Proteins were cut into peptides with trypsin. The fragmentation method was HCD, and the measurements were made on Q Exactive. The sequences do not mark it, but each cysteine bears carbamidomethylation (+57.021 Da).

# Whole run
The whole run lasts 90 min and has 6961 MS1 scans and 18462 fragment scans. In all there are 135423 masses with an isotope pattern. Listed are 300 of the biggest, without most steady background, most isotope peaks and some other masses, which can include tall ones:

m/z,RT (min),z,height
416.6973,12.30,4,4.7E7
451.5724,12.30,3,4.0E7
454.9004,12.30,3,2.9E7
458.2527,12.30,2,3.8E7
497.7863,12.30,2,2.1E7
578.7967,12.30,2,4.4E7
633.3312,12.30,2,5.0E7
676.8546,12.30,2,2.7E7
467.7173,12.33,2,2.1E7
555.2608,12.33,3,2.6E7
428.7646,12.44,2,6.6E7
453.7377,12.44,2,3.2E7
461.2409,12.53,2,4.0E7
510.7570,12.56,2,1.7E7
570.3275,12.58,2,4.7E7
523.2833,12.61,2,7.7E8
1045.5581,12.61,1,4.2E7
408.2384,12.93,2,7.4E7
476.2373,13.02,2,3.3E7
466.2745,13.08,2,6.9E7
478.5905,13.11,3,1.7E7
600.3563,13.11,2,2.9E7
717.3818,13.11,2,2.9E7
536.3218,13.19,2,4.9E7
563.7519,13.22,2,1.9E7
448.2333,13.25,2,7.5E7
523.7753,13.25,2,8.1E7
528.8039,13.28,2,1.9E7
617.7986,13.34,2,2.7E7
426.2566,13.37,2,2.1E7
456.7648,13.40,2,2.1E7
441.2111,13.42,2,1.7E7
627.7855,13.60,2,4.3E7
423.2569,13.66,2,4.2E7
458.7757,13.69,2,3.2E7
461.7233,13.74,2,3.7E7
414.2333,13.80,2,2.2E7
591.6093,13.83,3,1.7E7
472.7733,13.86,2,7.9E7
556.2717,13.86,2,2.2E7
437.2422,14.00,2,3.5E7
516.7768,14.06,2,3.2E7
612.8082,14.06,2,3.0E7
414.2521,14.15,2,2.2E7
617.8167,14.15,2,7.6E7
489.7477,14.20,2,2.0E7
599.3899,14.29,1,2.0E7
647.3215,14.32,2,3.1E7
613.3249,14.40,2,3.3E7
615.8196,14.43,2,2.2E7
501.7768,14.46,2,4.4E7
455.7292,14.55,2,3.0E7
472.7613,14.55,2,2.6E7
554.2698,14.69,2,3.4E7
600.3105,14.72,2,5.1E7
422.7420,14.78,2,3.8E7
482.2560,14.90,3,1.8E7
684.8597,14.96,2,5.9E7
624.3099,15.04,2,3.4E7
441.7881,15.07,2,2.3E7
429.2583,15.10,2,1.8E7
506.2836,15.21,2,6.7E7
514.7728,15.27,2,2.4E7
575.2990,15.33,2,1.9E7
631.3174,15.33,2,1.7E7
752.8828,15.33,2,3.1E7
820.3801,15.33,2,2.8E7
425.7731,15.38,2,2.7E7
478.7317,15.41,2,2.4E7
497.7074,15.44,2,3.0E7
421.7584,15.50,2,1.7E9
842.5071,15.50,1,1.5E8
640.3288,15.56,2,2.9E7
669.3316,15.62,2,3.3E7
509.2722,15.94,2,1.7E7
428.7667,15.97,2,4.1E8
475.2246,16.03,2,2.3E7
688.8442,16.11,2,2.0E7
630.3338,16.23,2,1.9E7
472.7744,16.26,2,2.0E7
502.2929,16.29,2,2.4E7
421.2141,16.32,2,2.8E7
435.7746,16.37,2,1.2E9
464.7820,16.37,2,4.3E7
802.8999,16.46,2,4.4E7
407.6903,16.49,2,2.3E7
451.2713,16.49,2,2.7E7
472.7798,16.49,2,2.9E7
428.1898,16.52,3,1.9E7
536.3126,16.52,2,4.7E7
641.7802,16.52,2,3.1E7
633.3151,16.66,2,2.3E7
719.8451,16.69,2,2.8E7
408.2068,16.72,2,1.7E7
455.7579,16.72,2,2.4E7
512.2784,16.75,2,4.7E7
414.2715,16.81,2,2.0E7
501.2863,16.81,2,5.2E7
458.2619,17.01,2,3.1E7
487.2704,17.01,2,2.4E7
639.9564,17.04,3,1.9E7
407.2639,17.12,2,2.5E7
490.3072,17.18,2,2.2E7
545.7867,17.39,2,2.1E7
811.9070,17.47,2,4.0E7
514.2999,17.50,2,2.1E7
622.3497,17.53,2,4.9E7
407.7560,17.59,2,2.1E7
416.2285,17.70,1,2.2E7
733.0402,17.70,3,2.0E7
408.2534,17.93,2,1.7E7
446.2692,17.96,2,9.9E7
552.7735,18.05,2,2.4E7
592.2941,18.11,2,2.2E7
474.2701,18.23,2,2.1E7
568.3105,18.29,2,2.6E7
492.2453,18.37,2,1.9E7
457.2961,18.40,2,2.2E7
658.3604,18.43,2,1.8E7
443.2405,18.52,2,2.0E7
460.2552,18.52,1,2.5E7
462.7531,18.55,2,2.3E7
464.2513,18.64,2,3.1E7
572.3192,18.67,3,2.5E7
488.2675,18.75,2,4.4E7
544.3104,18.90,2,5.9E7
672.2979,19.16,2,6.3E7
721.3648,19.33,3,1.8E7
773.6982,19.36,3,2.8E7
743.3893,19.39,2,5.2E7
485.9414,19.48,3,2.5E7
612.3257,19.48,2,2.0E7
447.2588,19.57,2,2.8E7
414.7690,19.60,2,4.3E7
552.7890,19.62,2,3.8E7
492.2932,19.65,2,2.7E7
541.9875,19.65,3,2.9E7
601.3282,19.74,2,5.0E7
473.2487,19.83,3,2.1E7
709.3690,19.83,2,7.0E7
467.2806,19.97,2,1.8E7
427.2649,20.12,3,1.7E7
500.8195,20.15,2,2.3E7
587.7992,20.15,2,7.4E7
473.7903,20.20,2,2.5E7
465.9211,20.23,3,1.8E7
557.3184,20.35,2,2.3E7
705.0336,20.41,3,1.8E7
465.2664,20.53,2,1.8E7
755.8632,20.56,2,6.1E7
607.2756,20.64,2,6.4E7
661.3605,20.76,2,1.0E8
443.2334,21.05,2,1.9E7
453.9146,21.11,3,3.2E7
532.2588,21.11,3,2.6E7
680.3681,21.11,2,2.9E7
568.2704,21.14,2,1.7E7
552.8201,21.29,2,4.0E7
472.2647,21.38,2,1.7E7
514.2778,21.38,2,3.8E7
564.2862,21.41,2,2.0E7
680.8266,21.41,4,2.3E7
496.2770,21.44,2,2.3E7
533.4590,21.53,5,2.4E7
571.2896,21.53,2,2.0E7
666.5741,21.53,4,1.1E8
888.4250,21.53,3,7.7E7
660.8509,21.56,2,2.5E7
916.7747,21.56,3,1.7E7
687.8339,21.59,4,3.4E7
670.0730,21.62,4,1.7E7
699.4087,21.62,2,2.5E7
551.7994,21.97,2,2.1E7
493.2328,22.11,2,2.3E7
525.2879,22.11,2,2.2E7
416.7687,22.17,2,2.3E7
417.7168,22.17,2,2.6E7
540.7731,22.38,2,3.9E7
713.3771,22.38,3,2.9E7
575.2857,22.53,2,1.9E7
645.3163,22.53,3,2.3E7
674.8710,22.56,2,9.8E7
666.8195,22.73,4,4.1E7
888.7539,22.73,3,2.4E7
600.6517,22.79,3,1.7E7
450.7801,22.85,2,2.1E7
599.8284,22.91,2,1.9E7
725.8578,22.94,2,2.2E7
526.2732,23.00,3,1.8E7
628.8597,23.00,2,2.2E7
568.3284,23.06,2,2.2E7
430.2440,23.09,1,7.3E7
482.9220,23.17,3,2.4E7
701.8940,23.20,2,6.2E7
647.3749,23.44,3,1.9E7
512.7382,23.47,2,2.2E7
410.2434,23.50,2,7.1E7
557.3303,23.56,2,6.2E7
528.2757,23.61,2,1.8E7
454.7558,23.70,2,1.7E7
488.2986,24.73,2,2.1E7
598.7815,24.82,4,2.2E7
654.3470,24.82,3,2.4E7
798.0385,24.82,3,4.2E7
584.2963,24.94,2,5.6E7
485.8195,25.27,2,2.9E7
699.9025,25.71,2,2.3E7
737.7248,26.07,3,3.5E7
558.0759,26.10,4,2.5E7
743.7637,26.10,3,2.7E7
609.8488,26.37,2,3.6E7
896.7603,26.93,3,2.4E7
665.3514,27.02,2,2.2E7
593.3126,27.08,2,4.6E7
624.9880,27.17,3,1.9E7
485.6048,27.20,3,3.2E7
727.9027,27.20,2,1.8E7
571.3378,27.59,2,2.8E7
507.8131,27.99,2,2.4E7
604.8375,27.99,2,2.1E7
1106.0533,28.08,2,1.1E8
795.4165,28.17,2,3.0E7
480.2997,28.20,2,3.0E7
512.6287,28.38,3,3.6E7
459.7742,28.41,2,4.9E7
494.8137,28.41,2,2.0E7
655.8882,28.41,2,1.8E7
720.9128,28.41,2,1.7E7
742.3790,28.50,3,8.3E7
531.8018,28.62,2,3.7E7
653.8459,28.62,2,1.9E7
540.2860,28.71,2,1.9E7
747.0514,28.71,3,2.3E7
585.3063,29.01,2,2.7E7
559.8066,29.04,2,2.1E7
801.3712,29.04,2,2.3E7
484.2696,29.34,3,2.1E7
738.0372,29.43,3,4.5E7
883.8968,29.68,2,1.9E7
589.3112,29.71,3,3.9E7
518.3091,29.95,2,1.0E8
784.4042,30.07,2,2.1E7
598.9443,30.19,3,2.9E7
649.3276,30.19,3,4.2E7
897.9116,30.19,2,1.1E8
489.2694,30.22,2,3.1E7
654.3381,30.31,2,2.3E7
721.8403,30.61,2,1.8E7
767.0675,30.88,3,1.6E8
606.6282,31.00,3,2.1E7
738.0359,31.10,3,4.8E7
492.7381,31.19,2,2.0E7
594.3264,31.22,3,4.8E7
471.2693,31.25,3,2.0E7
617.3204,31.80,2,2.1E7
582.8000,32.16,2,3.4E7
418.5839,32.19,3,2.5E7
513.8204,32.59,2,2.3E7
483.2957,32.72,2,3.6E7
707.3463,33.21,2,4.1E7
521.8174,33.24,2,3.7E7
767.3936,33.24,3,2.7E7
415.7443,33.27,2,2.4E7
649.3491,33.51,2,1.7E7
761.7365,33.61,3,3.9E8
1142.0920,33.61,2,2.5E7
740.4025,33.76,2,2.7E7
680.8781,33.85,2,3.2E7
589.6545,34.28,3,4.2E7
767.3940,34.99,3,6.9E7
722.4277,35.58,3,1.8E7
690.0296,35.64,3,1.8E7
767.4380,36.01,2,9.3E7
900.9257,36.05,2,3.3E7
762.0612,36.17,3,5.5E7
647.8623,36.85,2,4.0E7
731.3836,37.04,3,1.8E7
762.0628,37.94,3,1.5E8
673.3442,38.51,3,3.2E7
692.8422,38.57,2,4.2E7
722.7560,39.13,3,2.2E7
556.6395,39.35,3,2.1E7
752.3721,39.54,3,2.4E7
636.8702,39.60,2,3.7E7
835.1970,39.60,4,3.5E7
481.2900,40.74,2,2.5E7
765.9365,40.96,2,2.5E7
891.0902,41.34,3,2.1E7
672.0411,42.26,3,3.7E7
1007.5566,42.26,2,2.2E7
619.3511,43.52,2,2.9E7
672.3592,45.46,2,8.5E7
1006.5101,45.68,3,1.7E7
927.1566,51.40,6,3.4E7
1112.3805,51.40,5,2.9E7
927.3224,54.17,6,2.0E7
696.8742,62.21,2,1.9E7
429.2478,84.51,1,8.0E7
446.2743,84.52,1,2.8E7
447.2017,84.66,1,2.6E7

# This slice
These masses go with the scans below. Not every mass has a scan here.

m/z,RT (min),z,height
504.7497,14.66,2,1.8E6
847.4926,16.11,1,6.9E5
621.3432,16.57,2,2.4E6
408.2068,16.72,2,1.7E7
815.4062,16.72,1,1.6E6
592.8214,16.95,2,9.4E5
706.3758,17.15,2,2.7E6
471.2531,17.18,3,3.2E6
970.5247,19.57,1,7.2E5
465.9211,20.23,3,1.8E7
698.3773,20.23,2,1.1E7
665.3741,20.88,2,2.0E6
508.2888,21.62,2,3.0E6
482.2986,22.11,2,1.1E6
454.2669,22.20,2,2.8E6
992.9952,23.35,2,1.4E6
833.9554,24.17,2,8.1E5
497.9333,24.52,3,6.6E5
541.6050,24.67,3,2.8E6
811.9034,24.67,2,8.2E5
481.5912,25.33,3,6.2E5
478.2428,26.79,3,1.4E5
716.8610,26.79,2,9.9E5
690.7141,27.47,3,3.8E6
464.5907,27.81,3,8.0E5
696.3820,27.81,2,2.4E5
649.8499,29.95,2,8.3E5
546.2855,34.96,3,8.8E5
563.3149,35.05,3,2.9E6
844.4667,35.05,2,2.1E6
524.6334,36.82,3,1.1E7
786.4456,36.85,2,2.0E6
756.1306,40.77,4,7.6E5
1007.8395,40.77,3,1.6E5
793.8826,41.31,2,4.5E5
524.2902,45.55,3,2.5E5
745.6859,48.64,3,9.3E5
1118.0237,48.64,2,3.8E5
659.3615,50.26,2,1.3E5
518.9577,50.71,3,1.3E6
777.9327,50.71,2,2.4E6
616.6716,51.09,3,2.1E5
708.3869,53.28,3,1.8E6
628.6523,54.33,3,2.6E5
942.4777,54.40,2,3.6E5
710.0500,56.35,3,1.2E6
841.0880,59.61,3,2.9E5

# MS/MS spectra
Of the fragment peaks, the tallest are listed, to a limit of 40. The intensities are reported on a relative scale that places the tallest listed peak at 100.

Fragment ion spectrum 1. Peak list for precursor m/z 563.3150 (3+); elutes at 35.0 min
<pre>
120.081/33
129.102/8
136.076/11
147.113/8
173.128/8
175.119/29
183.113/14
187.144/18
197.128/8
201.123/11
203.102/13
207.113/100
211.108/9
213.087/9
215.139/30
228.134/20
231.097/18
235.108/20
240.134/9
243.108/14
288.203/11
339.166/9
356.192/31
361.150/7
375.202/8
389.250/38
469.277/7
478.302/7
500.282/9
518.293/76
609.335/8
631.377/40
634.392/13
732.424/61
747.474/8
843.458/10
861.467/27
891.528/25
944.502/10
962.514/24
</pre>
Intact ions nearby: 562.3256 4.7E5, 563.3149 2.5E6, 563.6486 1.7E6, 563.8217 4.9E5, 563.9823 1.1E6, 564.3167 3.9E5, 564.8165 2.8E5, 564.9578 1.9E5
ID: LNQIGTVTETLETIR
ID confidence: 99%
Assignments:
518.293,y4
732.424,y6
631.377,y5
389.250,y3
356.192,b3
215.139,internal TL
175.119,y1
861.467,y7
962.514,y8
228.134,b2
231.097,internal TE
187.144,internal TL-CO
183.113,internal TV-H2O
243.108,internal NQ
203.102,internal TE-CO
288.203,y2
201.123,internal TV
944.502,y8-H2O
843.458,y7-H2O
500.282,y4-H2O
213.087,internal TE-H2O
339.166,b3-NH3
211.108,b2-NH3
173.128,internal TV-CO
609.335,b6-H2O
197.128,internal TL-H2O
469.277,b4

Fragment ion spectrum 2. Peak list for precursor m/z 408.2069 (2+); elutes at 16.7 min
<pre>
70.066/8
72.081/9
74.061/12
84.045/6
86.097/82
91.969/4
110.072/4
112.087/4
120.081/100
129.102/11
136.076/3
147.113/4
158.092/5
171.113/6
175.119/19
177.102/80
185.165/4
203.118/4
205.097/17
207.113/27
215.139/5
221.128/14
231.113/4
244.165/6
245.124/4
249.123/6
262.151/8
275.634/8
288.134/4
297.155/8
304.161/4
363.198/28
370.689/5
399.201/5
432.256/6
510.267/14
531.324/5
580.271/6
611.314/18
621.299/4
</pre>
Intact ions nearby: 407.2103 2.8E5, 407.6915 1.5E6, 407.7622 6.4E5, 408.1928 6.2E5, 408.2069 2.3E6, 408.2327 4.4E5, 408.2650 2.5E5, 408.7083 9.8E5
ID: GFTFTSR
ID confidence: 98%
Assignments:
120.081,Imm-F
177.102,a2
363.198,y3
175.119,y1
611.314,y5
205.097,b2
221.128,internal FT-CO
510.267,y4
74.061,Imm-T
297.155,y5-H2O(2+)
262.151,y2
249.123,internal FT
158.092,y1-NH3
399.201,precursor-H2O(2+)
370.689,y6-H2O(2+)
231.113,internal FT-H2O
112.087,Imm-R-NH3
288.134,b3-H2O
245.124,y2-NH3

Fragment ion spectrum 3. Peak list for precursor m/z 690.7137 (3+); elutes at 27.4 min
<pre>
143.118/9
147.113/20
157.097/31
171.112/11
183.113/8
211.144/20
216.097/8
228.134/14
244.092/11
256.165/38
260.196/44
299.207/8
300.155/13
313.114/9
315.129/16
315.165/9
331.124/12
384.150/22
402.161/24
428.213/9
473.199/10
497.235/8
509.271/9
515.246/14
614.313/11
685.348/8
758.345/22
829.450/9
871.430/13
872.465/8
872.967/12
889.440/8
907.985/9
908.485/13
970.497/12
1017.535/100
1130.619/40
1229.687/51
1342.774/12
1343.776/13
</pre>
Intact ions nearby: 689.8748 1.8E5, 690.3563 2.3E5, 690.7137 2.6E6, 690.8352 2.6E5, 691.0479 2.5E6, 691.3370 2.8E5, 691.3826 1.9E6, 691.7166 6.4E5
ID: none found

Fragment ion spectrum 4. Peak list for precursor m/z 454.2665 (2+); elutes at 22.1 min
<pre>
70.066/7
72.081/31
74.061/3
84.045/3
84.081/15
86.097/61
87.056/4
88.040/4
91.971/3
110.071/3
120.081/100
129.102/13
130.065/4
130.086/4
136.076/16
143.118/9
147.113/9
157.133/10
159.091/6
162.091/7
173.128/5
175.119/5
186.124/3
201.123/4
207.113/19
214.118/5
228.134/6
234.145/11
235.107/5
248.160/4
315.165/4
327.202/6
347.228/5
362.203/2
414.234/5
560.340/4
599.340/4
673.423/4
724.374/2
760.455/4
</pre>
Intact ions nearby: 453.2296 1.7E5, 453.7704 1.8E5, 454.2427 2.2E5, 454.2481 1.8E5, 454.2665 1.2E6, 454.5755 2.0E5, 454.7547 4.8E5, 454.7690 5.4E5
ID: FSINVISK
ID confidence: 95%
Assignments:
120.081,Imm-F
86.097,Imm-L/I
72.081,Imm-V
207.113,a2
84.081,Imm-K-NH3
129.102,y1-H2O
234.145,y2
147.113,y1
327.202,internal INV
228.134,internal IN
235.107,b2
173.128,internal SI-CO
414.234,internal SINV
347.228,y3
214.118,internal NV
560.340,y5
760.455,y7
201.123,internal SI
673.423,y6
315.165,internal SIN
87.056,Imm-N
130.086,y1-NH3
186.124,internal NV-CO

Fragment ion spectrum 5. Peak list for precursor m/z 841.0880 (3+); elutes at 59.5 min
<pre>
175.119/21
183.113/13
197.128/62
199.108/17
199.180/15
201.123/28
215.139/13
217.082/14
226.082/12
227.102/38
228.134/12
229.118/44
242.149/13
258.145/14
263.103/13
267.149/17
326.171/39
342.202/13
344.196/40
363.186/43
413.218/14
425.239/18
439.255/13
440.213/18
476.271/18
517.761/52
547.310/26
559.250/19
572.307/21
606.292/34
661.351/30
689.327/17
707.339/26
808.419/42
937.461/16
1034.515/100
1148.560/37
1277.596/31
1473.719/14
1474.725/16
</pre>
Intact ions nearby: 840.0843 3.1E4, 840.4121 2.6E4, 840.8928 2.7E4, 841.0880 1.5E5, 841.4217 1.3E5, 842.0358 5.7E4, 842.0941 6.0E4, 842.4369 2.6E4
ID: LDIPVFFDTPVENPEFNALSEK
ID confidence: 99%
Assignments:
1034.515,y9
197.128,internal PV
517.761,y9(2+)
229.118,b2
363.186,y3
808.419,y7
344.196,internal PVF
326.171,internal DIP
227.102,internal PE
1148.560,y10
606.292,internal PVFFD
1277.596,y11
661.351,y6
201.123,a2
707.339,internal PVFFDT
547.310,y5
559.250,internal PEFNA
425.239,internal DIPV
476.271,y4
440.213,internal PVEN
199.108,internal TP
1474.725,y13 iso1
937.461,y8
217.082,internal DT
1473.719,y13
258.145,y2-H2O
342.202,b3
439.255,b4
263.103,internal FD

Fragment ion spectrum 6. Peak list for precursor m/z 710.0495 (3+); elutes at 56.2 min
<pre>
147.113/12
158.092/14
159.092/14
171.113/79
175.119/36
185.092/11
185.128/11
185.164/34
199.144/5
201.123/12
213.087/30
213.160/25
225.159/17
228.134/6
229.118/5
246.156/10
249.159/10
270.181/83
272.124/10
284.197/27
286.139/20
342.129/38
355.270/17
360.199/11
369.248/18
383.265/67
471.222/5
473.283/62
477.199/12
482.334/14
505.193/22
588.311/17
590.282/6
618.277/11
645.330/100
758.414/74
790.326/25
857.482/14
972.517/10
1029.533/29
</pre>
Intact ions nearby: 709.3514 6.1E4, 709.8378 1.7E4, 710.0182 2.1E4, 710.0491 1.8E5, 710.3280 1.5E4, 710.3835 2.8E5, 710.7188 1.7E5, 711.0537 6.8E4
ID: VAVIVPDEYLGDVIGDLNAR
ID confidence: 99%
Assignments:
645.330,y6
270.181,b3
171.113,b2
758.414,y7
383.265,b4
473.283,y4
342.129,internal PDE
175.119,y1
185.164,internal VI-CO
213.087,internal PD
1029.533,y10
284.197,internal AVI
213.160,internal VI
505.193,internal PDEY
286.139,internal LGD
355.270,a4
588.311,y5
857.482,y8
482.334,b5
158.092,y1-NH3
201.123,internal DL-CO
360.199,y3
185.092,internal PD-CO
618.277,internal PDEYL
972.517,y9
246.156,y2
272.124,internal GDV
228.134,internal LN
229.118,internal DL

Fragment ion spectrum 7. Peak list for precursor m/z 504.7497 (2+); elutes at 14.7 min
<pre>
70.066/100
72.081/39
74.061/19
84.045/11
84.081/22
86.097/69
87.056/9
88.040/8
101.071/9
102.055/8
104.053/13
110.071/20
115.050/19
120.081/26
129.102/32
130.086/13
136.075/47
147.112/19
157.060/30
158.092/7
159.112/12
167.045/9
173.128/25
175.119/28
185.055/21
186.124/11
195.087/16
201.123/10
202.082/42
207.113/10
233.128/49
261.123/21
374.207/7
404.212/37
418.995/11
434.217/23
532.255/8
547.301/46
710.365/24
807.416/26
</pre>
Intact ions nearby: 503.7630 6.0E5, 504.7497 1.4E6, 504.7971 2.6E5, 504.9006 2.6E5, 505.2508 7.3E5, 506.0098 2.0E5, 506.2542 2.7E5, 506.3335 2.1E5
ID: SNPYLMQR
ID confidence: 99%
Assignments:
70.066,Imm-P
86.097,Imm-L/I
233.128,internal PY-CO
136.075,Imm-Y
547.301,y4
202.082,b2
404.212,y6(2+)
175.119,y1
807.416,y6
710.365,y5
434.217,y3
261.123,internal PY
185.055,b2-NH3
104.053,Imm-M
84.045,Imm-Q-NH3
101.071,Imm-Q
87.056,Imm-N
158.092,y1-NH3
374.207,internal PYL

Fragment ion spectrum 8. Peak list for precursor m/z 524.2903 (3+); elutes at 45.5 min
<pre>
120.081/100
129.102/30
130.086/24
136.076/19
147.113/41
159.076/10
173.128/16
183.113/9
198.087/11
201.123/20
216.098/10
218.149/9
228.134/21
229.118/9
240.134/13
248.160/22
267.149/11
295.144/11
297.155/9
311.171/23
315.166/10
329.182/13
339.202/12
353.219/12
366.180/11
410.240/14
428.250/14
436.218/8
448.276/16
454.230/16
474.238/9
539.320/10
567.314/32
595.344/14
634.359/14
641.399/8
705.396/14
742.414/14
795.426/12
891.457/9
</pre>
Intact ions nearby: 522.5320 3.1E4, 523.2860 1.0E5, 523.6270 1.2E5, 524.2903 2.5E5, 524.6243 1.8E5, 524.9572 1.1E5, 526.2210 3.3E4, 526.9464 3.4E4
ID: [Gln->pyro-Glu]-QKVDLLDAAQM[Oxidation]LVK
ID confidence: 99%
Assignments:
147.113,y1
567.314,b5
129.102,y1-H2O
130.086,y1-NH3
454.230,b4
705.396,y6
634.359,y5
240.134,b2
339.202,b3
795.426,b7
539.320,a5
891.457,y8
436.218,b4-H2O
641.399,y6-CH4SO

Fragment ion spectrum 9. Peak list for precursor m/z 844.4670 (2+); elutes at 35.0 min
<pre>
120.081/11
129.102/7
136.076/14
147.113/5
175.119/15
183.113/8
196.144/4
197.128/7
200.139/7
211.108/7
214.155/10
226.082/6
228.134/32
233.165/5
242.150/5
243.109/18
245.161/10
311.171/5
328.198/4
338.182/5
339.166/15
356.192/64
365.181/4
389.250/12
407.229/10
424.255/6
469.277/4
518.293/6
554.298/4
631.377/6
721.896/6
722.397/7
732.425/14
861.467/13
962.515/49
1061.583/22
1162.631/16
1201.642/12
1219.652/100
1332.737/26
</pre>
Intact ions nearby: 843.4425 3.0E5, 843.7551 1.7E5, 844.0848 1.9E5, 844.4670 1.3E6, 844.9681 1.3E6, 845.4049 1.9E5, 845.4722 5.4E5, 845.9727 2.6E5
Same neutral mass as scan 1, in a different charge state and at about the same time. The peaks in common include scan 1's b4, y1, y3, y4, y5, y6, y7 and y8.
ID: LNQIGTVTETLETIR
ID confidence: 99%
Assignments:
1219.652,y11
356.192,b3
962.515,y8
228.134,b2
1332.737,y12
1061.583,y9
243.109,internal NQ
1162.631,y10
339.166,b3-NH3
175.119,y1
732.425,y6
861.467,y7
1201.642,y11-H2O
389.250,y3
214.155,internal QI-CO
211.108,b2-NH3
722.397,y13-H2O(2+) iso1
200.139,a2
721.896,y13-H2O(2+)
518.293,y4
631.377,y5
338.182,b3-H2O
242.150,internal QI
469.277,b4
328.198,a3

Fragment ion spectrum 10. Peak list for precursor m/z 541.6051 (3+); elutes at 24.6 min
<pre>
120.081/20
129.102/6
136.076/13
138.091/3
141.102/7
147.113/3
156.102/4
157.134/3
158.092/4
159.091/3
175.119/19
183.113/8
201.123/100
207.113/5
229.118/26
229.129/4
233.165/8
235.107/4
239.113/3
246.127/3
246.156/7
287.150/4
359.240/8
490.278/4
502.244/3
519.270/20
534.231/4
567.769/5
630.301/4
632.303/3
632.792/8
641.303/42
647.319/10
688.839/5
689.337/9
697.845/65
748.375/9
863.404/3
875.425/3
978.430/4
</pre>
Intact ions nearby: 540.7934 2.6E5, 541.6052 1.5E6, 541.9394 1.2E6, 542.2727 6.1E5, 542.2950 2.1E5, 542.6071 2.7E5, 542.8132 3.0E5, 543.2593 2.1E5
ID: DLLFRDDTQCLAR
ID confidence: 99%
Assignments:
201.123,a2
697.845,y11(2+)
641.303,y10(2+)
229.118,b2
519.270,y4
120.081,Imm-F
175.119,y1
748.375,y6
359.240,y3
246.156,y2
567.769,y9(2+)
688.839,y11-H2O(2+)
978.430,y8
158.092,y1-NH3
534.231,internal FRDD
229.129,y2-NH3
630.301,y5-NH3
875.425,b7
502.244,y4-NH3
863.404,y7
632.303,y10-H2O(2+)

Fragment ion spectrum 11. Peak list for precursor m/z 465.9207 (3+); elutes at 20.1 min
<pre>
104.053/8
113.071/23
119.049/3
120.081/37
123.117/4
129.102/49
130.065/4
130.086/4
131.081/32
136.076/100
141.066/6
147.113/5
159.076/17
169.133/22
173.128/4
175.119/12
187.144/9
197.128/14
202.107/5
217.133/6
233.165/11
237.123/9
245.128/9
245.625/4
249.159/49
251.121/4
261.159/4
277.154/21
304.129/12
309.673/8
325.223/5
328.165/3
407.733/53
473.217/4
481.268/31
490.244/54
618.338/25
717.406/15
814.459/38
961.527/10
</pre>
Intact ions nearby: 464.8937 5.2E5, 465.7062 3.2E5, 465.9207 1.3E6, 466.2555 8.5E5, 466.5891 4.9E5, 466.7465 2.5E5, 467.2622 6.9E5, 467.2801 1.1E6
ID: GTYIFPVKPSMR
ID confidence: 99%
Assignments:
136.076,Imm-Y
490.244,y4
407.733,y7(2+)
249.159,internal YI-CO
814.459,y7
120.081,Imm-F
131.081,a2
481.268,y8(2+)
618.338,y5
169.133,internal PV-CO
277.154,internal YI
159.076,b2
717.406,y6
197.128,internal PV
175.119,y1
304.129,b3-H2O
233.165,internal IF-CO
961.527,y8
245.128,internal FP
309.673,y5(2+)
104.053,Imm-M
217.133,internal FP-CO
141.066,b2-H2O
325.223,internal PVK
245.625,y4(2+)
473.217,y4-NH3
261.159,internal IF

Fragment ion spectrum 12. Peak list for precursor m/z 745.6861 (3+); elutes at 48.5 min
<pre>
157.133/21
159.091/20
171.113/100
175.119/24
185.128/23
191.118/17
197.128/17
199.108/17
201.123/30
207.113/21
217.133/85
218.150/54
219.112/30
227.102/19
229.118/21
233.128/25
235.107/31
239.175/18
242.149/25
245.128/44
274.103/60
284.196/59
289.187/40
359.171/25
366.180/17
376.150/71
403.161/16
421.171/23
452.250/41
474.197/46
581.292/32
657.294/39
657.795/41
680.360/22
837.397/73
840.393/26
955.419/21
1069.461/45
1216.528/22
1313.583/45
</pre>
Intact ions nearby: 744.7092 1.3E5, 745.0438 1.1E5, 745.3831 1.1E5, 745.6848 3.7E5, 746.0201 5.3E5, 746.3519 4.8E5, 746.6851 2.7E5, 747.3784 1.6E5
ID: AVLASDAFFPFNDCVEYAAK
ID confidence: 99%
Assignments:
171.113,b2
217.133,internal FP-CO
274.103,internal ASD
284.196,b3
218.150,y2
474.197,internal PFND
1069.461,y9
1313.583,y11
245.128,internal FP
452.250,y4
657.795,y11(2+) iso1
289.187,y3
657.294,y11(2+)
581.292,y5
235.107,internal YA
201.123,y2-NH3
219.112,internal AF
840.393,y7
359.171,internal PFN
421.171,internal SDAF
185.128,internal LA
1216.528,y10
680.360,y6
207.113,internal YA-CO
229.118,internal VE
157.133,internal LA-CO
955.419,y8
191.118,internal AF-CO
366.180,internal AFF

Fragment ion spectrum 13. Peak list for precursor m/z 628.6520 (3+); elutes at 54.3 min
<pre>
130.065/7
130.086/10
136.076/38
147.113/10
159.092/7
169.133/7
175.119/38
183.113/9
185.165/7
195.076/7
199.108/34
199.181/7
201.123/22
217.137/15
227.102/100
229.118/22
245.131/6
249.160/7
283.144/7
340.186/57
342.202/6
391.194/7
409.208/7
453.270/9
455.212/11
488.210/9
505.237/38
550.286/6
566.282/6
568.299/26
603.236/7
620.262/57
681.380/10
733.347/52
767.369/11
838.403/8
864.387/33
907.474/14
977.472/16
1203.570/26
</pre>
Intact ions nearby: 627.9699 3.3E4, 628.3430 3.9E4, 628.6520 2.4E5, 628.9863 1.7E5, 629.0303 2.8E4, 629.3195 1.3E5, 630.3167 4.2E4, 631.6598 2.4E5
ID: LDIPEIPELMIDNTDR
ID confidence: 99%
Assignments:
227.102,internal PE
340.186,internal IPE
620.262,y5
733.347,y6
175.119,y1
505.237,y4
199.108,internal PE-CO
864.387,y7
1203.570,y10
568.299,b5
229.118,b2
201.123,a2
977.472,y8
217.137,internal LM-CO
907.474,b8
455.212,internal DIPE
681.380,b6
453.270,internal IPEI
488.210,y4-NH3
391.194,y3
603.236,y5-NH3
245.131,internal LM
566.282,internal PEIPE
550.286,b5-H2O
342.202,b3

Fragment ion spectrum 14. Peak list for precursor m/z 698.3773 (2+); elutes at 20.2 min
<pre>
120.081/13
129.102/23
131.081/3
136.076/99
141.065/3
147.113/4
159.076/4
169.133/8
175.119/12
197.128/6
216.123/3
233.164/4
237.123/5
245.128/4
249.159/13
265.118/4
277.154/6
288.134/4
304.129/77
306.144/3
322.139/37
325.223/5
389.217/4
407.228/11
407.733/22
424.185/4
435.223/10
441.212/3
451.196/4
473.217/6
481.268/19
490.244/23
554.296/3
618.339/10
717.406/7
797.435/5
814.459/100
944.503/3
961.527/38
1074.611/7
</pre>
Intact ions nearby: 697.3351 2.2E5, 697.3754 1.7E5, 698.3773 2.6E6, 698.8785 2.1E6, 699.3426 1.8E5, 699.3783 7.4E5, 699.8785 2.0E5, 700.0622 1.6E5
The same neutral mass as scan 11, in a different charge state and at about the same time. Shared peaks include that scan's y1, y4, y5, y6, y7, y7(2+), y8 and y8(2+).
ID: GTYIFPVKPSMR
ID confidence: 99%
Assignments:
814.459,y7
136.076,Imm-Y
304.129,b3-H2O
961.527,y8
322.139,b3
490.244,y4
407.733,y7(2+)
481.268,y8(2+)
249.159,internal YI-CO
120.081,Imm-F
175.119,y1
407.228,a4
435.223,b4
618.339,y5
169.133,internal PV-CO
717.406,y6
1074.611,y9
197.128,internal PV
277.154,internal YI
473.217,y4-NH3
237.123,internal TY-CO
325.223,internal PVK
797.435,y7-NH3
265.118,internal TY
159.076,b2
245.128,internal FP
131.081,a2
141.065,b2-H2O
944.503,y8-NH3

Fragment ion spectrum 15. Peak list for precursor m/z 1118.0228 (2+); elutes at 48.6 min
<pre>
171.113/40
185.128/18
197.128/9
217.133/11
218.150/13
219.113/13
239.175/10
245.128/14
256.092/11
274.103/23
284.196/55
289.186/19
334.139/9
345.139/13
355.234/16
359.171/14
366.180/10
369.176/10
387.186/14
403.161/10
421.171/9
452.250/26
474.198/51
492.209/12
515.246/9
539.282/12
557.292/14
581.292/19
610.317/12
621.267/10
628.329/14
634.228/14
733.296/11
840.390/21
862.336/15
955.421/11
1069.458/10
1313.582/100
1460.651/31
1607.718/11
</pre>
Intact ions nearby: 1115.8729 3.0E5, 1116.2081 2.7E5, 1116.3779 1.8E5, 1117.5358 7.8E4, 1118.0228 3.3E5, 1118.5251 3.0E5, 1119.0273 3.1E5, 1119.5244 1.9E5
The same neutral mass as scan 12, in a different charge state and at about the same time. Shared peaks include that scan's y2, y3, y4, y5, y7, y8, y9 and y11.
ID: AVLASDAFFPFNDCVEYAAK
ID confidence: 99%
Assignments:
1313.582,y11
284.196,b3
474.198,internal PFND
171.113,b2
1460.651,y12
452.250,y4
274.103,internal ASD
840.390,y7
289.186,y3
581.292,y5
185.128,internal LA
355.234,b4
557.292,b6
245.128,internal FP
628.329,b7
387.186,internal LASD
634.228,internal PFNDC
359.171,internal PFN
218.150,y2
219.113,internal AF
345.139,internal ASDA
539.282,b6-H2O
610.317,b7-H2O
217.133,internal FP-CO
733.296,internal PFNDCV
1607.718,y13
955.421,y8
256.092,internal ASD-H2O
1069.458,y9
366.180,internal AFF
421.171,internal SDAF
334.139,internal DAF

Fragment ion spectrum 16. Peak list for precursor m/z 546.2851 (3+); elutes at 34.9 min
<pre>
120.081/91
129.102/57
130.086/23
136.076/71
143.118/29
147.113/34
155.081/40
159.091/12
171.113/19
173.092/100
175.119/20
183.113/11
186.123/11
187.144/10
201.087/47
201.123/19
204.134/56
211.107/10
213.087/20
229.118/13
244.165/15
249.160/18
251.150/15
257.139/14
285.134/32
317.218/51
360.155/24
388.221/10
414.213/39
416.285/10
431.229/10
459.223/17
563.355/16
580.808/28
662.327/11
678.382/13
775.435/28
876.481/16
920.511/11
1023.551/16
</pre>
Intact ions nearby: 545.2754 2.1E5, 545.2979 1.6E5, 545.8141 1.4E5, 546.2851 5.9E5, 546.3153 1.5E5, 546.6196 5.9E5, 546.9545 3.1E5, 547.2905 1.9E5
ID: AEYIHFTPDFVLGK
ID confidence: 99%
Assignments:
173.092,a2
120.081,Imm-F
136.076,Imm-Y
129.102,y1-H2O
204.134,y2
317.218,y3
201.087,b2
414.213,internal YIH
147.113,y1
285.134,internal HF
143.118,internal LG-CO
580.808,y10(2+)
775.435,y7
360.155,internal PDF
130.086,y1-NH3
213.087,internal PD
171.113,internal LG
459.223,b4-H2O
876.481,y8
1023.551,y9
563.355,y5
251.150,internal IH
257.139,internal HF-CO
678.382,y6
186.123,y2-H2O
416.285,y4
388.221,y7(2+)

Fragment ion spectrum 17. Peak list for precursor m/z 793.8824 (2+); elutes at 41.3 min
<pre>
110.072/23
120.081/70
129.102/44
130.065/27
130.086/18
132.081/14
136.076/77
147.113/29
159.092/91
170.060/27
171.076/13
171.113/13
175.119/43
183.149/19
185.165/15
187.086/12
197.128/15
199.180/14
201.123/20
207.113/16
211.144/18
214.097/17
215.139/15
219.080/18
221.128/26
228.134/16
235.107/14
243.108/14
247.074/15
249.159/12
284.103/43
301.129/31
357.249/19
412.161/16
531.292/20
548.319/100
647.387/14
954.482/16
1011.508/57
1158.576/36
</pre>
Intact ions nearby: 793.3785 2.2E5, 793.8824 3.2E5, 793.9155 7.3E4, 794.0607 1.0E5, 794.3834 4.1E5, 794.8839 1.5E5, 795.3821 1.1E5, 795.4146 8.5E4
ID: WNQFGCFVPLYR
ID confidence: 99%
Assignments:
548.319,y4
159.092,Imm-W
136.076,Imm-Y
120.081,Imm-F
1011.508,y8
175.119,y1
284.103,b2-NH3
1158.576,y9
301.129,b2
531.292,y4-NH3
183.149,internal PL-CO
211.144,internal PL
954.482,y7
412.161,b3-NH3
197.128,internal VP
647.387,y5
243.108,internal NQ

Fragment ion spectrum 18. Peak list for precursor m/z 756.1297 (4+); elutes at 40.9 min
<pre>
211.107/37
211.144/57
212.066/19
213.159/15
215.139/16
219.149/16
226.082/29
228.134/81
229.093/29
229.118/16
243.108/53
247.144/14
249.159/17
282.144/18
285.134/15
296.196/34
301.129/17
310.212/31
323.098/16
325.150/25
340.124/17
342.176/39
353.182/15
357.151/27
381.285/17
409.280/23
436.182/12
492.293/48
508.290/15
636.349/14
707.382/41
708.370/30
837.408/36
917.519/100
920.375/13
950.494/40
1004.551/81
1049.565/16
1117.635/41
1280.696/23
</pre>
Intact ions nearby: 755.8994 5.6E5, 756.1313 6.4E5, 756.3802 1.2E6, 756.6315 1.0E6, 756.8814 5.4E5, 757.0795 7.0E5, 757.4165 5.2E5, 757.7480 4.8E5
ID: INNQVFDGYHFTPAHYLSPIAQSVFR
ID confidence: 90%
Assignments:
917.519,y8
1004.551,y9
228.134,b2
211.144,internal PI
243.108,internal NQ
707.382,y6
1117.635,y10
342.176,b3
211.107,b2-NH3
229.093,internal NN
357.151,internal NNQ
325.150,b3-NH3
1280.696,y11
301.129,internal YH
219.149,internal VF-CO
508.290,y4
285.134,internal HF
636.349,y5
247.144,internal VF

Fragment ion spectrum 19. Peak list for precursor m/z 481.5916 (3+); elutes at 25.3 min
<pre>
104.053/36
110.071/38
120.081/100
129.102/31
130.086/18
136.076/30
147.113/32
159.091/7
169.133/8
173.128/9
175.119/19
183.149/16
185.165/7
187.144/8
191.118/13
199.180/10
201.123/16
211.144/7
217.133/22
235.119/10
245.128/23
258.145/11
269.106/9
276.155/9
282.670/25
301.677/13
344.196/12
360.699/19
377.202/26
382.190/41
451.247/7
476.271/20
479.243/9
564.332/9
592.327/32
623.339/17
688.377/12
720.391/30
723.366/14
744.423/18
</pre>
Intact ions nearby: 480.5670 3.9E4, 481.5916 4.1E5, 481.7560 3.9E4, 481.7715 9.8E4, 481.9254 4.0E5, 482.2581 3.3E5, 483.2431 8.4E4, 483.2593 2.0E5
ID: LMHPIMPFVTEK
ID confidence: 99%
Assignments:
120.081,Imm-F
382.190,b3
110.071,Imm-H
104.053,Imm-M
592.327,b5
147.113,y1
129.102,y1-H2O
720.391,y6
377.202,y3
245.128,b2
217.133,a2
476.271,y4
360.699,y6(2+)
130.086,y1-NH3
623.339,y5
183.149,internal PI-CO
201.123,internal VT
723.366,b6
344.196,internal PFV
258.145,y2-H2O
235.119,internal HP
269.106,internal MH
479.243,b4
173.128,internal VT-CO
564.332,a5
276.155,y2
211.144,internal PI
451.247,a4

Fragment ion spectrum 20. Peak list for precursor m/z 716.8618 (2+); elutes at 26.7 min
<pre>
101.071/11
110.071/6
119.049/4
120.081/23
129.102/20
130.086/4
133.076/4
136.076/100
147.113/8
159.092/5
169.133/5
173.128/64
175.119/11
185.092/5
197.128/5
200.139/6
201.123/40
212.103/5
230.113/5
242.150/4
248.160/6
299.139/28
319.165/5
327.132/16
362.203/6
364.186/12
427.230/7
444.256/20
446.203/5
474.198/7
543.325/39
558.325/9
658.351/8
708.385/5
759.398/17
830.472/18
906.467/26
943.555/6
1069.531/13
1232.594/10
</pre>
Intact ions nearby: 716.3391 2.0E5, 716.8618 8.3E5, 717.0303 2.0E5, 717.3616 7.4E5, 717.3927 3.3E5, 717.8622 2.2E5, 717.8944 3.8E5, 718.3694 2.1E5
ID: TVYYFTDVPTAR
ID confidence: 99%
Assignments:
136.076,Imm-Y
173.128,a2
201.123,b2
543.325,y5
299.139,internal YY-CO
906.467,y8
120.081,Imm-F
444.256,y4
759.398,y7
327.132,internal YY
1069.531,y9
364.186,b3
175.119,y1
1232.594,y10
658.351,y6
427.230,y4-NH3
197.128,internal VP
169.133,internal VP-CO

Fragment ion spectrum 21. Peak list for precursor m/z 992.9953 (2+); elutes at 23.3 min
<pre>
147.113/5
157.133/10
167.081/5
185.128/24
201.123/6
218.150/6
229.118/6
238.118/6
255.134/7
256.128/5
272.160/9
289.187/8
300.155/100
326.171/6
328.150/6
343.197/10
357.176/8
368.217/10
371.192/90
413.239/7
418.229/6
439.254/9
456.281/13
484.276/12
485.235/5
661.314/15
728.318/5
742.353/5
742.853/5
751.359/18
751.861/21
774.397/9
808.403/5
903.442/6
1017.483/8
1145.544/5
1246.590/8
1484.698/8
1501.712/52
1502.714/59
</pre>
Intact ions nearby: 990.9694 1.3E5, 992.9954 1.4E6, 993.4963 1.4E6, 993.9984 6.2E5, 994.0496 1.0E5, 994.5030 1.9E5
ID: ADIALPSATQNEINEEAAK
ID confidence: 98%
Assignments:
300.155,b3
371.192,b4
1502.714,y14 iso1
1501.712,y14
185.128,internal IA
751.861,y14(2+) iso1
751.359,y14(2+)
661.314,y6
456.281,a5
484.276,b5
157.133,internal IA-CO
343.197,a4
272.160,a3
774.397,y7
1017.483,y9
357.176,internal NEI
1246.590,y11
289.187,y3
413.239,internal DIAL
238.118,internal PSA-H2O
218.150,y2
201.123,y2-NH3
229.118,internal DI
418.229,y4
903.442,y8
485.235,internal QNEI
742.853,y14-NH3(2+)
147.113,y1
742.353,y14-H2O(2+)
1145.544,y10
256.128,internal PSA

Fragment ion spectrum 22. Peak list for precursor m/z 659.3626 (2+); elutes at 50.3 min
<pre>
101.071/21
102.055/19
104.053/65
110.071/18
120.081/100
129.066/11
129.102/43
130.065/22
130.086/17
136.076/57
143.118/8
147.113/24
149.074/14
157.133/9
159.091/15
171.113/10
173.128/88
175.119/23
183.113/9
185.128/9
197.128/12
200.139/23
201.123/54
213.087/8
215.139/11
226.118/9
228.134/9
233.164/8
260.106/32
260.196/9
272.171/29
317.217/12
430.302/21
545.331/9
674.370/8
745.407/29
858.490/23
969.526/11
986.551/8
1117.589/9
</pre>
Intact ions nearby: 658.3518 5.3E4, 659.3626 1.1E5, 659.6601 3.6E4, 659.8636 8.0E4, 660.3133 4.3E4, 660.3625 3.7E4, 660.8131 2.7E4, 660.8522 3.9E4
ID: SLMQLAEDLGLK
ID confidence: 90%
Assignments:
173.128,a2
104.053,Imm-M
201.123,b2
129.102,y1-H2O
260.106,internal MQ
745.407,y7
147.113,y1
858.490,y8
101.071,Imm-Q
430.302,y4
102.055,Imm-E
130.086,y1-NH3
317.217,y3
969.526,y9-NH3
171.113,internal LG
1117.589,y10
185.128,internal LA
183.113,b2-H2O
545.331,y5
260.196,y2
157.133,internal LA-CO
986.551,y9
143.118,internal LG-CO
674.370,y6

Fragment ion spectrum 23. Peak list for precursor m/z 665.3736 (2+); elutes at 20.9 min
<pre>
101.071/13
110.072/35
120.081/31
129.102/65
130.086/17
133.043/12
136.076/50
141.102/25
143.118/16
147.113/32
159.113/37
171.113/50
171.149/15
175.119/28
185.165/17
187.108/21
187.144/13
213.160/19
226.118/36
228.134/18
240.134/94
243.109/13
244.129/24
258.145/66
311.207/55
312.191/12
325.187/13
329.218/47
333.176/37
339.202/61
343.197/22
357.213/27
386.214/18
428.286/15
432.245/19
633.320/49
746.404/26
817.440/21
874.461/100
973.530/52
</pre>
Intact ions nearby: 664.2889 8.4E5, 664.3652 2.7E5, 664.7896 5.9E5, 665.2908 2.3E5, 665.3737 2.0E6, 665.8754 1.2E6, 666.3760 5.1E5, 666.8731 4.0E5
ID: LGSVVGAISNVGEK
ID confidence: 99%
Assignments:
874.461,y9
240.134,b3-H2O
258.145,b3
129.102,y1-H2O
339.202,b4-H2O
973.530,y10
171.113,b2
633.320,y6
329.218,a4
159.113,internal SV-CO
333.176,y3
226.118,internal GSV-H2O
147.113,y1
357.213,b4
746.404,y7
244.129,internal GSV
343.197,internal GSVV
187.108,internal SV
817.440,y8
432.245,y4
228.134,internal VGA
130.086,y1-NH3
143.118,a2

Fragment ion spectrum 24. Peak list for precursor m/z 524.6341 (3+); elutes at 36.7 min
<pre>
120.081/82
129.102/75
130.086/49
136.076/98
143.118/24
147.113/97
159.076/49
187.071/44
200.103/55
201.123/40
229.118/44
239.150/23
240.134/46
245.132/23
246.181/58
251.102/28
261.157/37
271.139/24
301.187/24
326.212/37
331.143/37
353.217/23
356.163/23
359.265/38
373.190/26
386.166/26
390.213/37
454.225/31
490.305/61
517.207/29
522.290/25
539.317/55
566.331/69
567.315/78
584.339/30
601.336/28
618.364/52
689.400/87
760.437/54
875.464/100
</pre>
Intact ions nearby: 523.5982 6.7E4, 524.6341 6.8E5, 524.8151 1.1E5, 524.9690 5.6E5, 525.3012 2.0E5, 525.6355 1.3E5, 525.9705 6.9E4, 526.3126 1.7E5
ID: QKVDLLDAAQMLVK
ID confidence: 99%
Assignments:
875.464,y8
147.113,y1
689.400,y6
120.081,b2-H2O(2+)
567.315,b5-NH3
129.102,y1-H2O
566.331,b5-H2O
490.305,y4
246.181,y2
200.103,internal AQ
760.437,y7
618.364,y5
159.076,internal DA-CO
130.086,y1-NH3
240.134,b2-NH3
229.118,internal DL
187.071,internal DA
201.123,internal DL-CO
359.265,y3
331.143,internal AQM
454.225,b4-NH3
584.339,b5
601.336,y5-NH3
373.190,internal QML
386.166,internal DAAQ
271.139,internal AAQ
239.150,b2-H2O
245.132,internal ML

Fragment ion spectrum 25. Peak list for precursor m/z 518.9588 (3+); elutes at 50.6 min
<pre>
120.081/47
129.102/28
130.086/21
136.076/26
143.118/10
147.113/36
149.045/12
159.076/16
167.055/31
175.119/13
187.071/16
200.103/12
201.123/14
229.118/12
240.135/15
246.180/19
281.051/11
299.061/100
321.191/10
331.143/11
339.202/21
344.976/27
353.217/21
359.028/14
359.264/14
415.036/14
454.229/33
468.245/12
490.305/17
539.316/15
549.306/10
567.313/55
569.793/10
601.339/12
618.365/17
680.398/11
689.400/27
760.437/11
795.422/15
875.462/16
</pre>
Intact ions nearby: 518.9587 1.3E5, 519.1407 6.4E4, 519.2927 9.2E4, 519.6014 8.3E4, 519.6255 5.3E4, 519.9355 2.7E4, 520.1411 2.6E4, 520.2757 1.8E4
Compared with scan 8, this peptide measures about 15.99 Da lighter. Recurring here: that scan's b2, b3, b4, b5, b7 and y1. Moved by the same mass: that scan's y5 to 618.365, y6 to 689.400, y8 to 875.462.
ID: [Gln->pyro-Glu]-QKVDLLDAAQMLVK
ID confidence: 99%
Assignments:
567.313,b5
147.113,y1
454.229,b4
129.102,y1-H2O
689.400,y6
339.202,b3
130.086,y1-NH3
246.180,y2
490.305,y4
618.365,y5
159.076,internal DA-CO
875.462,y8
187.071,internal DA
795.422,b7
240.135,b2
539.316,a5
359.264,y3
201.123,internal DL-CO
601.339,y5-NH3
229.118,internal DL
200.103,internal AQ
680.398,b6
331.143,internal AQM
760.437,y7
321.191,b3-H2O
549.306,b5-H2O

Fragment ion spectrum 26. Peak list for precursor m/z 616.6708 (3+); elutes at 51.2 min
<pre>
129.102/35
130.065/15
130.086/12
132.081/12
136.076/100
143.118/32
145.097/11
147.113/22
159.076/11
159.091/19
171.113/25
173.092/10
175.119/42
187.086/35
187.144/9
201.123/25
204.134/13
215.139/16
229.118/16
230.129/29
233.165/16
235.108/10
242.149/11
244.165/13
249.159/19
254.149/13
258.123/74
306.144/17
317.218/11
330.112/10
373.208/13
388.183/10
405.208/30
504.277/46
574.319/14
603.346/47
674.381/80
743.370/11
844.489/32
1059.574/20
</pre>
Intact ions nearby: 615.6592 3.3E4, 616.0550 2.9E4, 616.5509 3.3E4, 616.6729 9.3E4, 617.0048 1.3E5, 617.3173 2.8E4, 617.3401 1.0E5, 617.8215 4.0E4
ID: AWITGFIGSAGIAVVTER
ID confidence: 90%
Assignments:
674.381,y6
258.123,b2
603.346,y5
504.277,y4
175.119,y1
844.489,y8
143.118,internal IG-CO
405.208,y3
230.129,a2
171.113,internal IG
201.123,internal VT
1059.574,y11
159.091,Imm-W
306.144,internal TGF
215.139,internal IT
242.149,internal AGI
159.076,internal TG
388.183,y3-NH3
187.144,internal IT-CO

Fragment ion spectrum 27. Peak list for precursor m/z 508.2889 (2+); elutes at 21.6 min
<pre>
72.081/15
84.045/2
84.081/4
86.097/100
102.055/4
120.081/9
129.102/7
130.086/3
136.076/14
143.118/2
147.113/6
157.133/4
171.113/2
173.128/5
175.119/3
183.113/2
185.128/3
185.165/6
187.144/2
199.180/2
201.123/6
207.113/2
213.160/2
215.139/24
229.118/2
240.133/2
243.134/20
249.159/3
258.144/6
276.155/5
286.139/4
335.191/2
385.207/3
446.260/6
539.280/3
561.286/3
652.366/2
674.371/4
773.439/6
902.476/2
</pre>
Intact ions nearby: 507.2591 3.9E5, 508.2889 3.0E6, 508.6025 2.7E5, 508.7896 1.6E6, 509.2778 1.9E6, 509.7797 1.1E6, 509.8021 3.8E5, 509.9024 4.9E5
ID: IEVLDGIEK
ID confidence: 99%
Assignments:
86.097,Imm-L/I
215.139,a2
243.134,b2
72.081,Imm-V
129.102,y1-H2O
185.165,internal VL-CO
258.144,y2-H2O
147.113,y1
446.260,y4
773.439,y7
201.123,internal EV-CO
276.155,y2
102.055,Imm-E
674.371,y6
84.081,Imm-K-NH3
286.139,internal LDG
561.286,y5
130.086,y1-NH3
385.207,internal VLDG
902.476,y8
213.160,internal VL
143.118,internal GI-CO
171.113,internal GI
84.045,Imm-E-H2O
229.118,internal EV

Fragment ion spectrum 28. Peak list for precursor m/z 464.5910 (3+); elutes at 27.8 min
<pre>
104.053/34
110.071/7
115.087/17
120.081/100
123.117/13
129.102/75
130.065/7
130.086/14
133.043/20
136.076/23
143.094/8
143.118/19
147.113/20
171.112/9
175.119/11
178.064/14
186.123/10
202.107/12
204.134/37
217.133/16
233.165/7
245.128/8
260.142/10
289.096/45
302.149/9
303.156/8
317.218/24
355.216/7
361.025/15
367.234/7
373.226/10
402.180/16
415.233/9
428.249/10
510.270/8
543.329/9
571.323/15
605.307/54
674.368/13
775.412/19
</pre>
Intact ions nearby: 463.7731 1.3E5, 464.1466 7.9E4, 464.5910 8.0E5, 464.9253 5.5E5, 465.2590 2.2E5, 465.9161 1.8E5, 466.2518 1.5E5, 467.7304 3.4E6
ID: MKLPFGICQIGK
ID confidence: 99%
Assignments:
120.081,Imm-F
129.102,y1-H2O
605.307,y5
289.096,internal CQ
204.134,y2
104.053,Imm-M
317.218,y3
133.043,Imm-C(cam)
147.113,y1
775.412,y7
143.118,internal GI-CO
217.133,internal PF-CO
402.180,internal ICQ
130.086,y1-NH3
674.368,b6
373.226,b3
428.249,y4-NH3
260.142,b2
186.123,y2-H2O
302.149,internal PFG
171.112,internal GI
415.233,internal LPFG
245.128,internal PF
510.270,y9(2+)
303.156,y5(2+)
355.216,b3-H2O

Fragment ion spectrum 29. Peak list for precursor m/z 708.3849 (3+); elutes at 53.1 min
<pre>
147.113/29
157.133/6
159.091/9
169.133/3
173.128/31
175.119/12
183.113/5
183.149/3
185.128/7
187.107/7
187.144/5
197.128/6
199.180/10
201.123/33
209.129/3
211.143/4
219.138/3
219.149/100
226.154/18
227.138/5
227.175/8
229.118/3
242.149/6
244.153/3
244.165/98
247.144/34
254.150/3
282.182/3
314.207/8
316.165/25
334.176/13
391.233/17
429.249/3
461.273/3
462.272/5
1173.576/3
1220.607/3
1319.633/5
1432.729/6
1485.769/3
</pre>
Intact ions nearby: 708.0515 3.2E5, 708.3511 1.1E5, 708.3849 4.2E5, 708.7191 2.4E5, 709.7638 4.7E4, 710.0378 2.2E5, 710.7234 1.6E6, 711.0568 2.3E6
ID: FVSILAGLDSIRDCIAFPK selected as M+1
ID confidence: 90%
Assignments:
219.149,a2
244.165,y2
247.144,b2
201.123,internal SI
173.128,internal SI-CO
147.113,y1
316.165,b3-H2O
226.154,y2-H2O
391.233,y3
334.176,b3
199.180,internal IL-CO
314.207,internal SIL
227.175,internal IL
187.107,internal VS
185.128,internal LA
242.149,internal LAG
157.133,internal LA-CO
183.113,internal SI-H2O
227.138,y2-NH3
462.272,y4
229.118,internal LD
429.249,b4-H2O

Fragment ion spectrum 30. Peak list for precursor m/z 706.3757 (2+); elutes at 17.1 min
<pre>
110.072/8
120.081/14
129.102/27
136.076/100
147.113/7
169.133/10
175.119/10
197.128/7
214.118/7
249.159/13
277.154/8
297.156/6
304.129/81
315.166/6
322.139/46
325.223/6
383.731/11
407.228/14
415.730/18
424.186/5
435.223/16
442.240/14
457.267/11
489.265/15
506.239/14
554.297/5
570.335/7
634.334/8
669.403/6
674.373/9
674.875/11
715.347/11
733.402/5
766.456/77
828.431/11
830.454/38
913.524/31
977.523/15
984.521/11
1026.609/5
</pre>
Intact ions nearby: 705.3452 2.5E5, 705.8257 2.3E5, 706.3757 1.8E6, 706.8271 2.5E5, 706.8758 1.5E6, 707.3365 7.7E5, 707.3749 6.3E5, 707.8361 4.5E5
Compared with scan 11, the neutral mass is about 16.00 Da heavier. The peaks in common include that scan's y1. Moved by the same mass, divided by the ion's charge: scan 11's y4 to 506.239, y5 to 634.334, y6 to 733.402, y7 to 830.454, y7(2+) to 415.730.
ID: GTYIFPVKPSM[Oxidation]R
ID confidence: 99%
Assignments:
136.076,Imm-Y
304.129,b3-H2O
766.456,y7-CH4SO
322.139,b3
830.454,y7
913.524,y8-CH4SO
415.730,y7(2+)
435.223,b4
977.523,y8
489.265,y8(2+)
506.239,y4
442.240,y4-CH4SO
120.081,Imm-F
407.228,a4
249.159,internal YI-CO
383.731,y7-CH4SO(2+)
674.875,precursor-CH4SO(2+) iso1
457.267,y8-CH4SO(2+)
169.133,internal PV-CO
175.119,y1
674.373,precursor-CH4SO(2+)
634.334,y5
277.154,internal YI
197.128,internal PV
570.335,y5-CH4SO
325.223,internal PVK
669.403,y6-CH4SO
733.402,y6
1026.609,y9-CH4SO

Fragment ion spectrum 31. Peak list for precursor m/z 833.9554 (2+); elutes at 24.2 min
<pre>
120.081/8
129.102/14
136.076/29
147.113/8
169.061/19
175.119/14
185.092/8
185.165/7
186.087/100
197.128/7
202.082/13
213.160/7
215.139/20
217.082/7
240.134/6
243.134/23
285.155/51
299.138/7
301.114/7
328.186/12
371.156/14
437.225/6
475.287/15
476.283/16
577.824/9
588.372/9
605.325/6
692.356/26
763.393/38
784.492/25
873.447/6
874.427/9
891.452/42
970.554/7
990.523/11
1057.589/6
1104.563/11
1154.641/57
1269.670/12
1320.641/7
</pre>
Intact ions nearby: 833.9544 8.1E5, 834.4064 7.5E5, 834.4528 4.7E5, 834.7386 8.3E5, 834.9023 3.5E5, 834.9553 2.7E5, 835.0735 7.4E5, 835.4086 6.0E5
ID: GQVLDPSGEPVIGATVK
ID confidence: 99%
Assignments:
186.087,b2
1154.641,y12
285.155,b3
784.492,y8
169.061,b2-NH3
475.287,y5
371.156,internal PSGE
129.102,y1-H2O
1269.670,y13
328.186,internal VLD
588.372,y6
577.824,y12(2+)
147.113,y1
185.092,internal PS
213.160,internal VL
970.554,y10
197.128,internal PV
185.165,internal VL-CO
1057.589,y11

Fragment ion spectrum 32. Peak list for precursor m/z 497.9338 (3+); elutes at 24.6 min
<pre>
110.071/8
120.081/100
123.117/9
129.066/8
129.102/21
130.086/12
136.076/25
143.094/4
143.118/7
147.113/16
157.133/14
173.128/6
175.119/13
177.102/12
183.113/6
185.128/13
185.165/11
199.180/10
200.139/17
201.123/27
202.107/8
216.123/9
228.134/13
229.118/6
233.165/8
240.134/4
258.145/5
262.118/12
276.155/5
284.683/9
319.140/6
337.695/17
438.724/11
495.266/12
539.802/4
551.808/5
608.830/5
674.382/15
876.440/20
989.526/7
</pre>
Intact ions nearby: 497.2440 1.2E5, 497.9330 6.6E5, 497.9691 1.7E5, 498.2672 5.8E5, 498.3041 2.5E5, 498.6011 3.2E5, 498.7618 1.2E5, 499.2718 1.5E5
ID: AGFNLISDIREEK
ID confidence: 99%
Assignments:
120.081,Imm-F
201.123,internal IS
129.102,y1-H2O
876.440,y7
200.139,internal NL-CO
337.695,y5(2+)
147.113,y1
674.382,y5
228.134,internal NL
495.266,y8(2+)
130.086,y1-NH3
262.118,internal FN
438.724,y7(2+)
129.066,b2
989.526,y8
183.113,internal IS-H2O
319.140,internal GFN
229.118,internal DI
173.128,internal IS-CO
258.145,y2-H2O
276.155,y2
551.808,y9(2+)

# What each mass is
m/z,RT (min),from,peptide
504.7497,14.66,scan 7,SNPYLMQR
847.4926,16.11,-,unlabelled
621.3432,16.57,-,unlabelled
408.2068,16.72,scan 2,GFTFTSR
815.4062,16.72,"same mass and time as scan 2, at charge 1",GFTFTSR
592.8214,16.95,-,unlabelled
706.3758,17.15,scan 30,GTYIFPVKPSM[Oxidation]R
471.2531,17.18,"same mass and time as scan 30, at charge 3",GTYIFPVKPSM[Oxidation]R
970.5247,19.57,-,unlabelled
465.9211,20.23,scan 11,GTYIFPVKPSMR
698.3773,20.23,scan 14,GTYIFPVKPSMR
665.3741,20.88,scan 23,LGSVVGAISNVGEK
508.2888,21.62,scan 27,IEVLDGIEK
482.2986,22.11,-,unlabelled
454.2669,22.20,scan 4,FSINVISK
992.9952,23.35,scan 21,ADIALPSATQNEINEEAAK
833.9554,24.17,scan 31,GQVLDPSGEPVIGATVK
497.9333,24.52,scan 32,AGFNLISDIREEK
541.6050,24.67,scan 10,DLLFRDDTQCLAR
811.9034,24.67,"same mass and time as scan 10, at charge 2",DLLFRDDTQCLAR
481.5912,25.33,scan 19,LMHPIMPFVTEK
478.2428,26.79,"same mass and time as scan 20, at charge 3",TVYYFTDVPTAR
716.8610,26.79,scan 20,TVYYFTDVPTAR
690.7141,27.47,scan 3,unlabelled
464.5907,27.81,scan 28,MKLPFGICQIGK
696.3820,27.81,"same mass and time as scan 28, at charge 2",MKLPFGICQIGK
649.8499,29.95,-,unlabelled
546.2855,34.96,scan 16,AEYIHFTPDFVLGK
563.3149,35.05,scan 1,LNQIGTVTETLETIR
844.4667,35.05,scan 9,LNQIGTVTETLETIR
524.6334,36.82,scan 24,QKVDLLDAAQMLVK
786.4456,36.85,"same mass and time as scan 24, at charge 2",QKVDLLDAAQMLVK
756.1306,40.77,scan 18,INNQVFDGYHFTPAHYLSPIAQSVFR
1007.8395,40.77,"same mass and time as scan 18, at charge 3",INNQVFDGYHFTPAHYLSPIAQSVFR
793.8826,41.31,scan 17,WNQFGCFVPLYR
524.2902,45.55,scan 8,[Gln->pyro-Glu]-QKVDLLDAAQM[Oxidation]LVK
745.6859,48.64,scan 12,AVLASDAFFPFNDCVEYAAK
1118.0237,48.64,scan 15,AVLASDAFFPFNDCVEYAAK
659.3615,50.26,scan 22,SLMQLAEDLGLK
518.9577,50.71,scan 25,[Gln->pyro-Glu]-QKVDLLDAAQMLVK
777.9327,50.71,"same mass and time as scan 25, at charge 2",[Gln->pyro-Glu]-QKVDLLDAAQMLVK
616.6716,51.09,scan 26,AWITGFIGSAGIAVVTER
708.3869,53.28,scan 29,FVSILAGLDSIRDCIAFPK selected as M+1
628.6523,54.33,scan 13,LDIPEIPELMIDNTDR
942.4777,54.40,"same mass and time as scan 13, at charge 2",LDIPEIPELMIDNTDR
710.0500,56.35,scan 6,VAVIVPDEYLGDVIGDLNAR
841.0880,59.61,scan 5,LDIPVFFDTPVENPEFNALSEK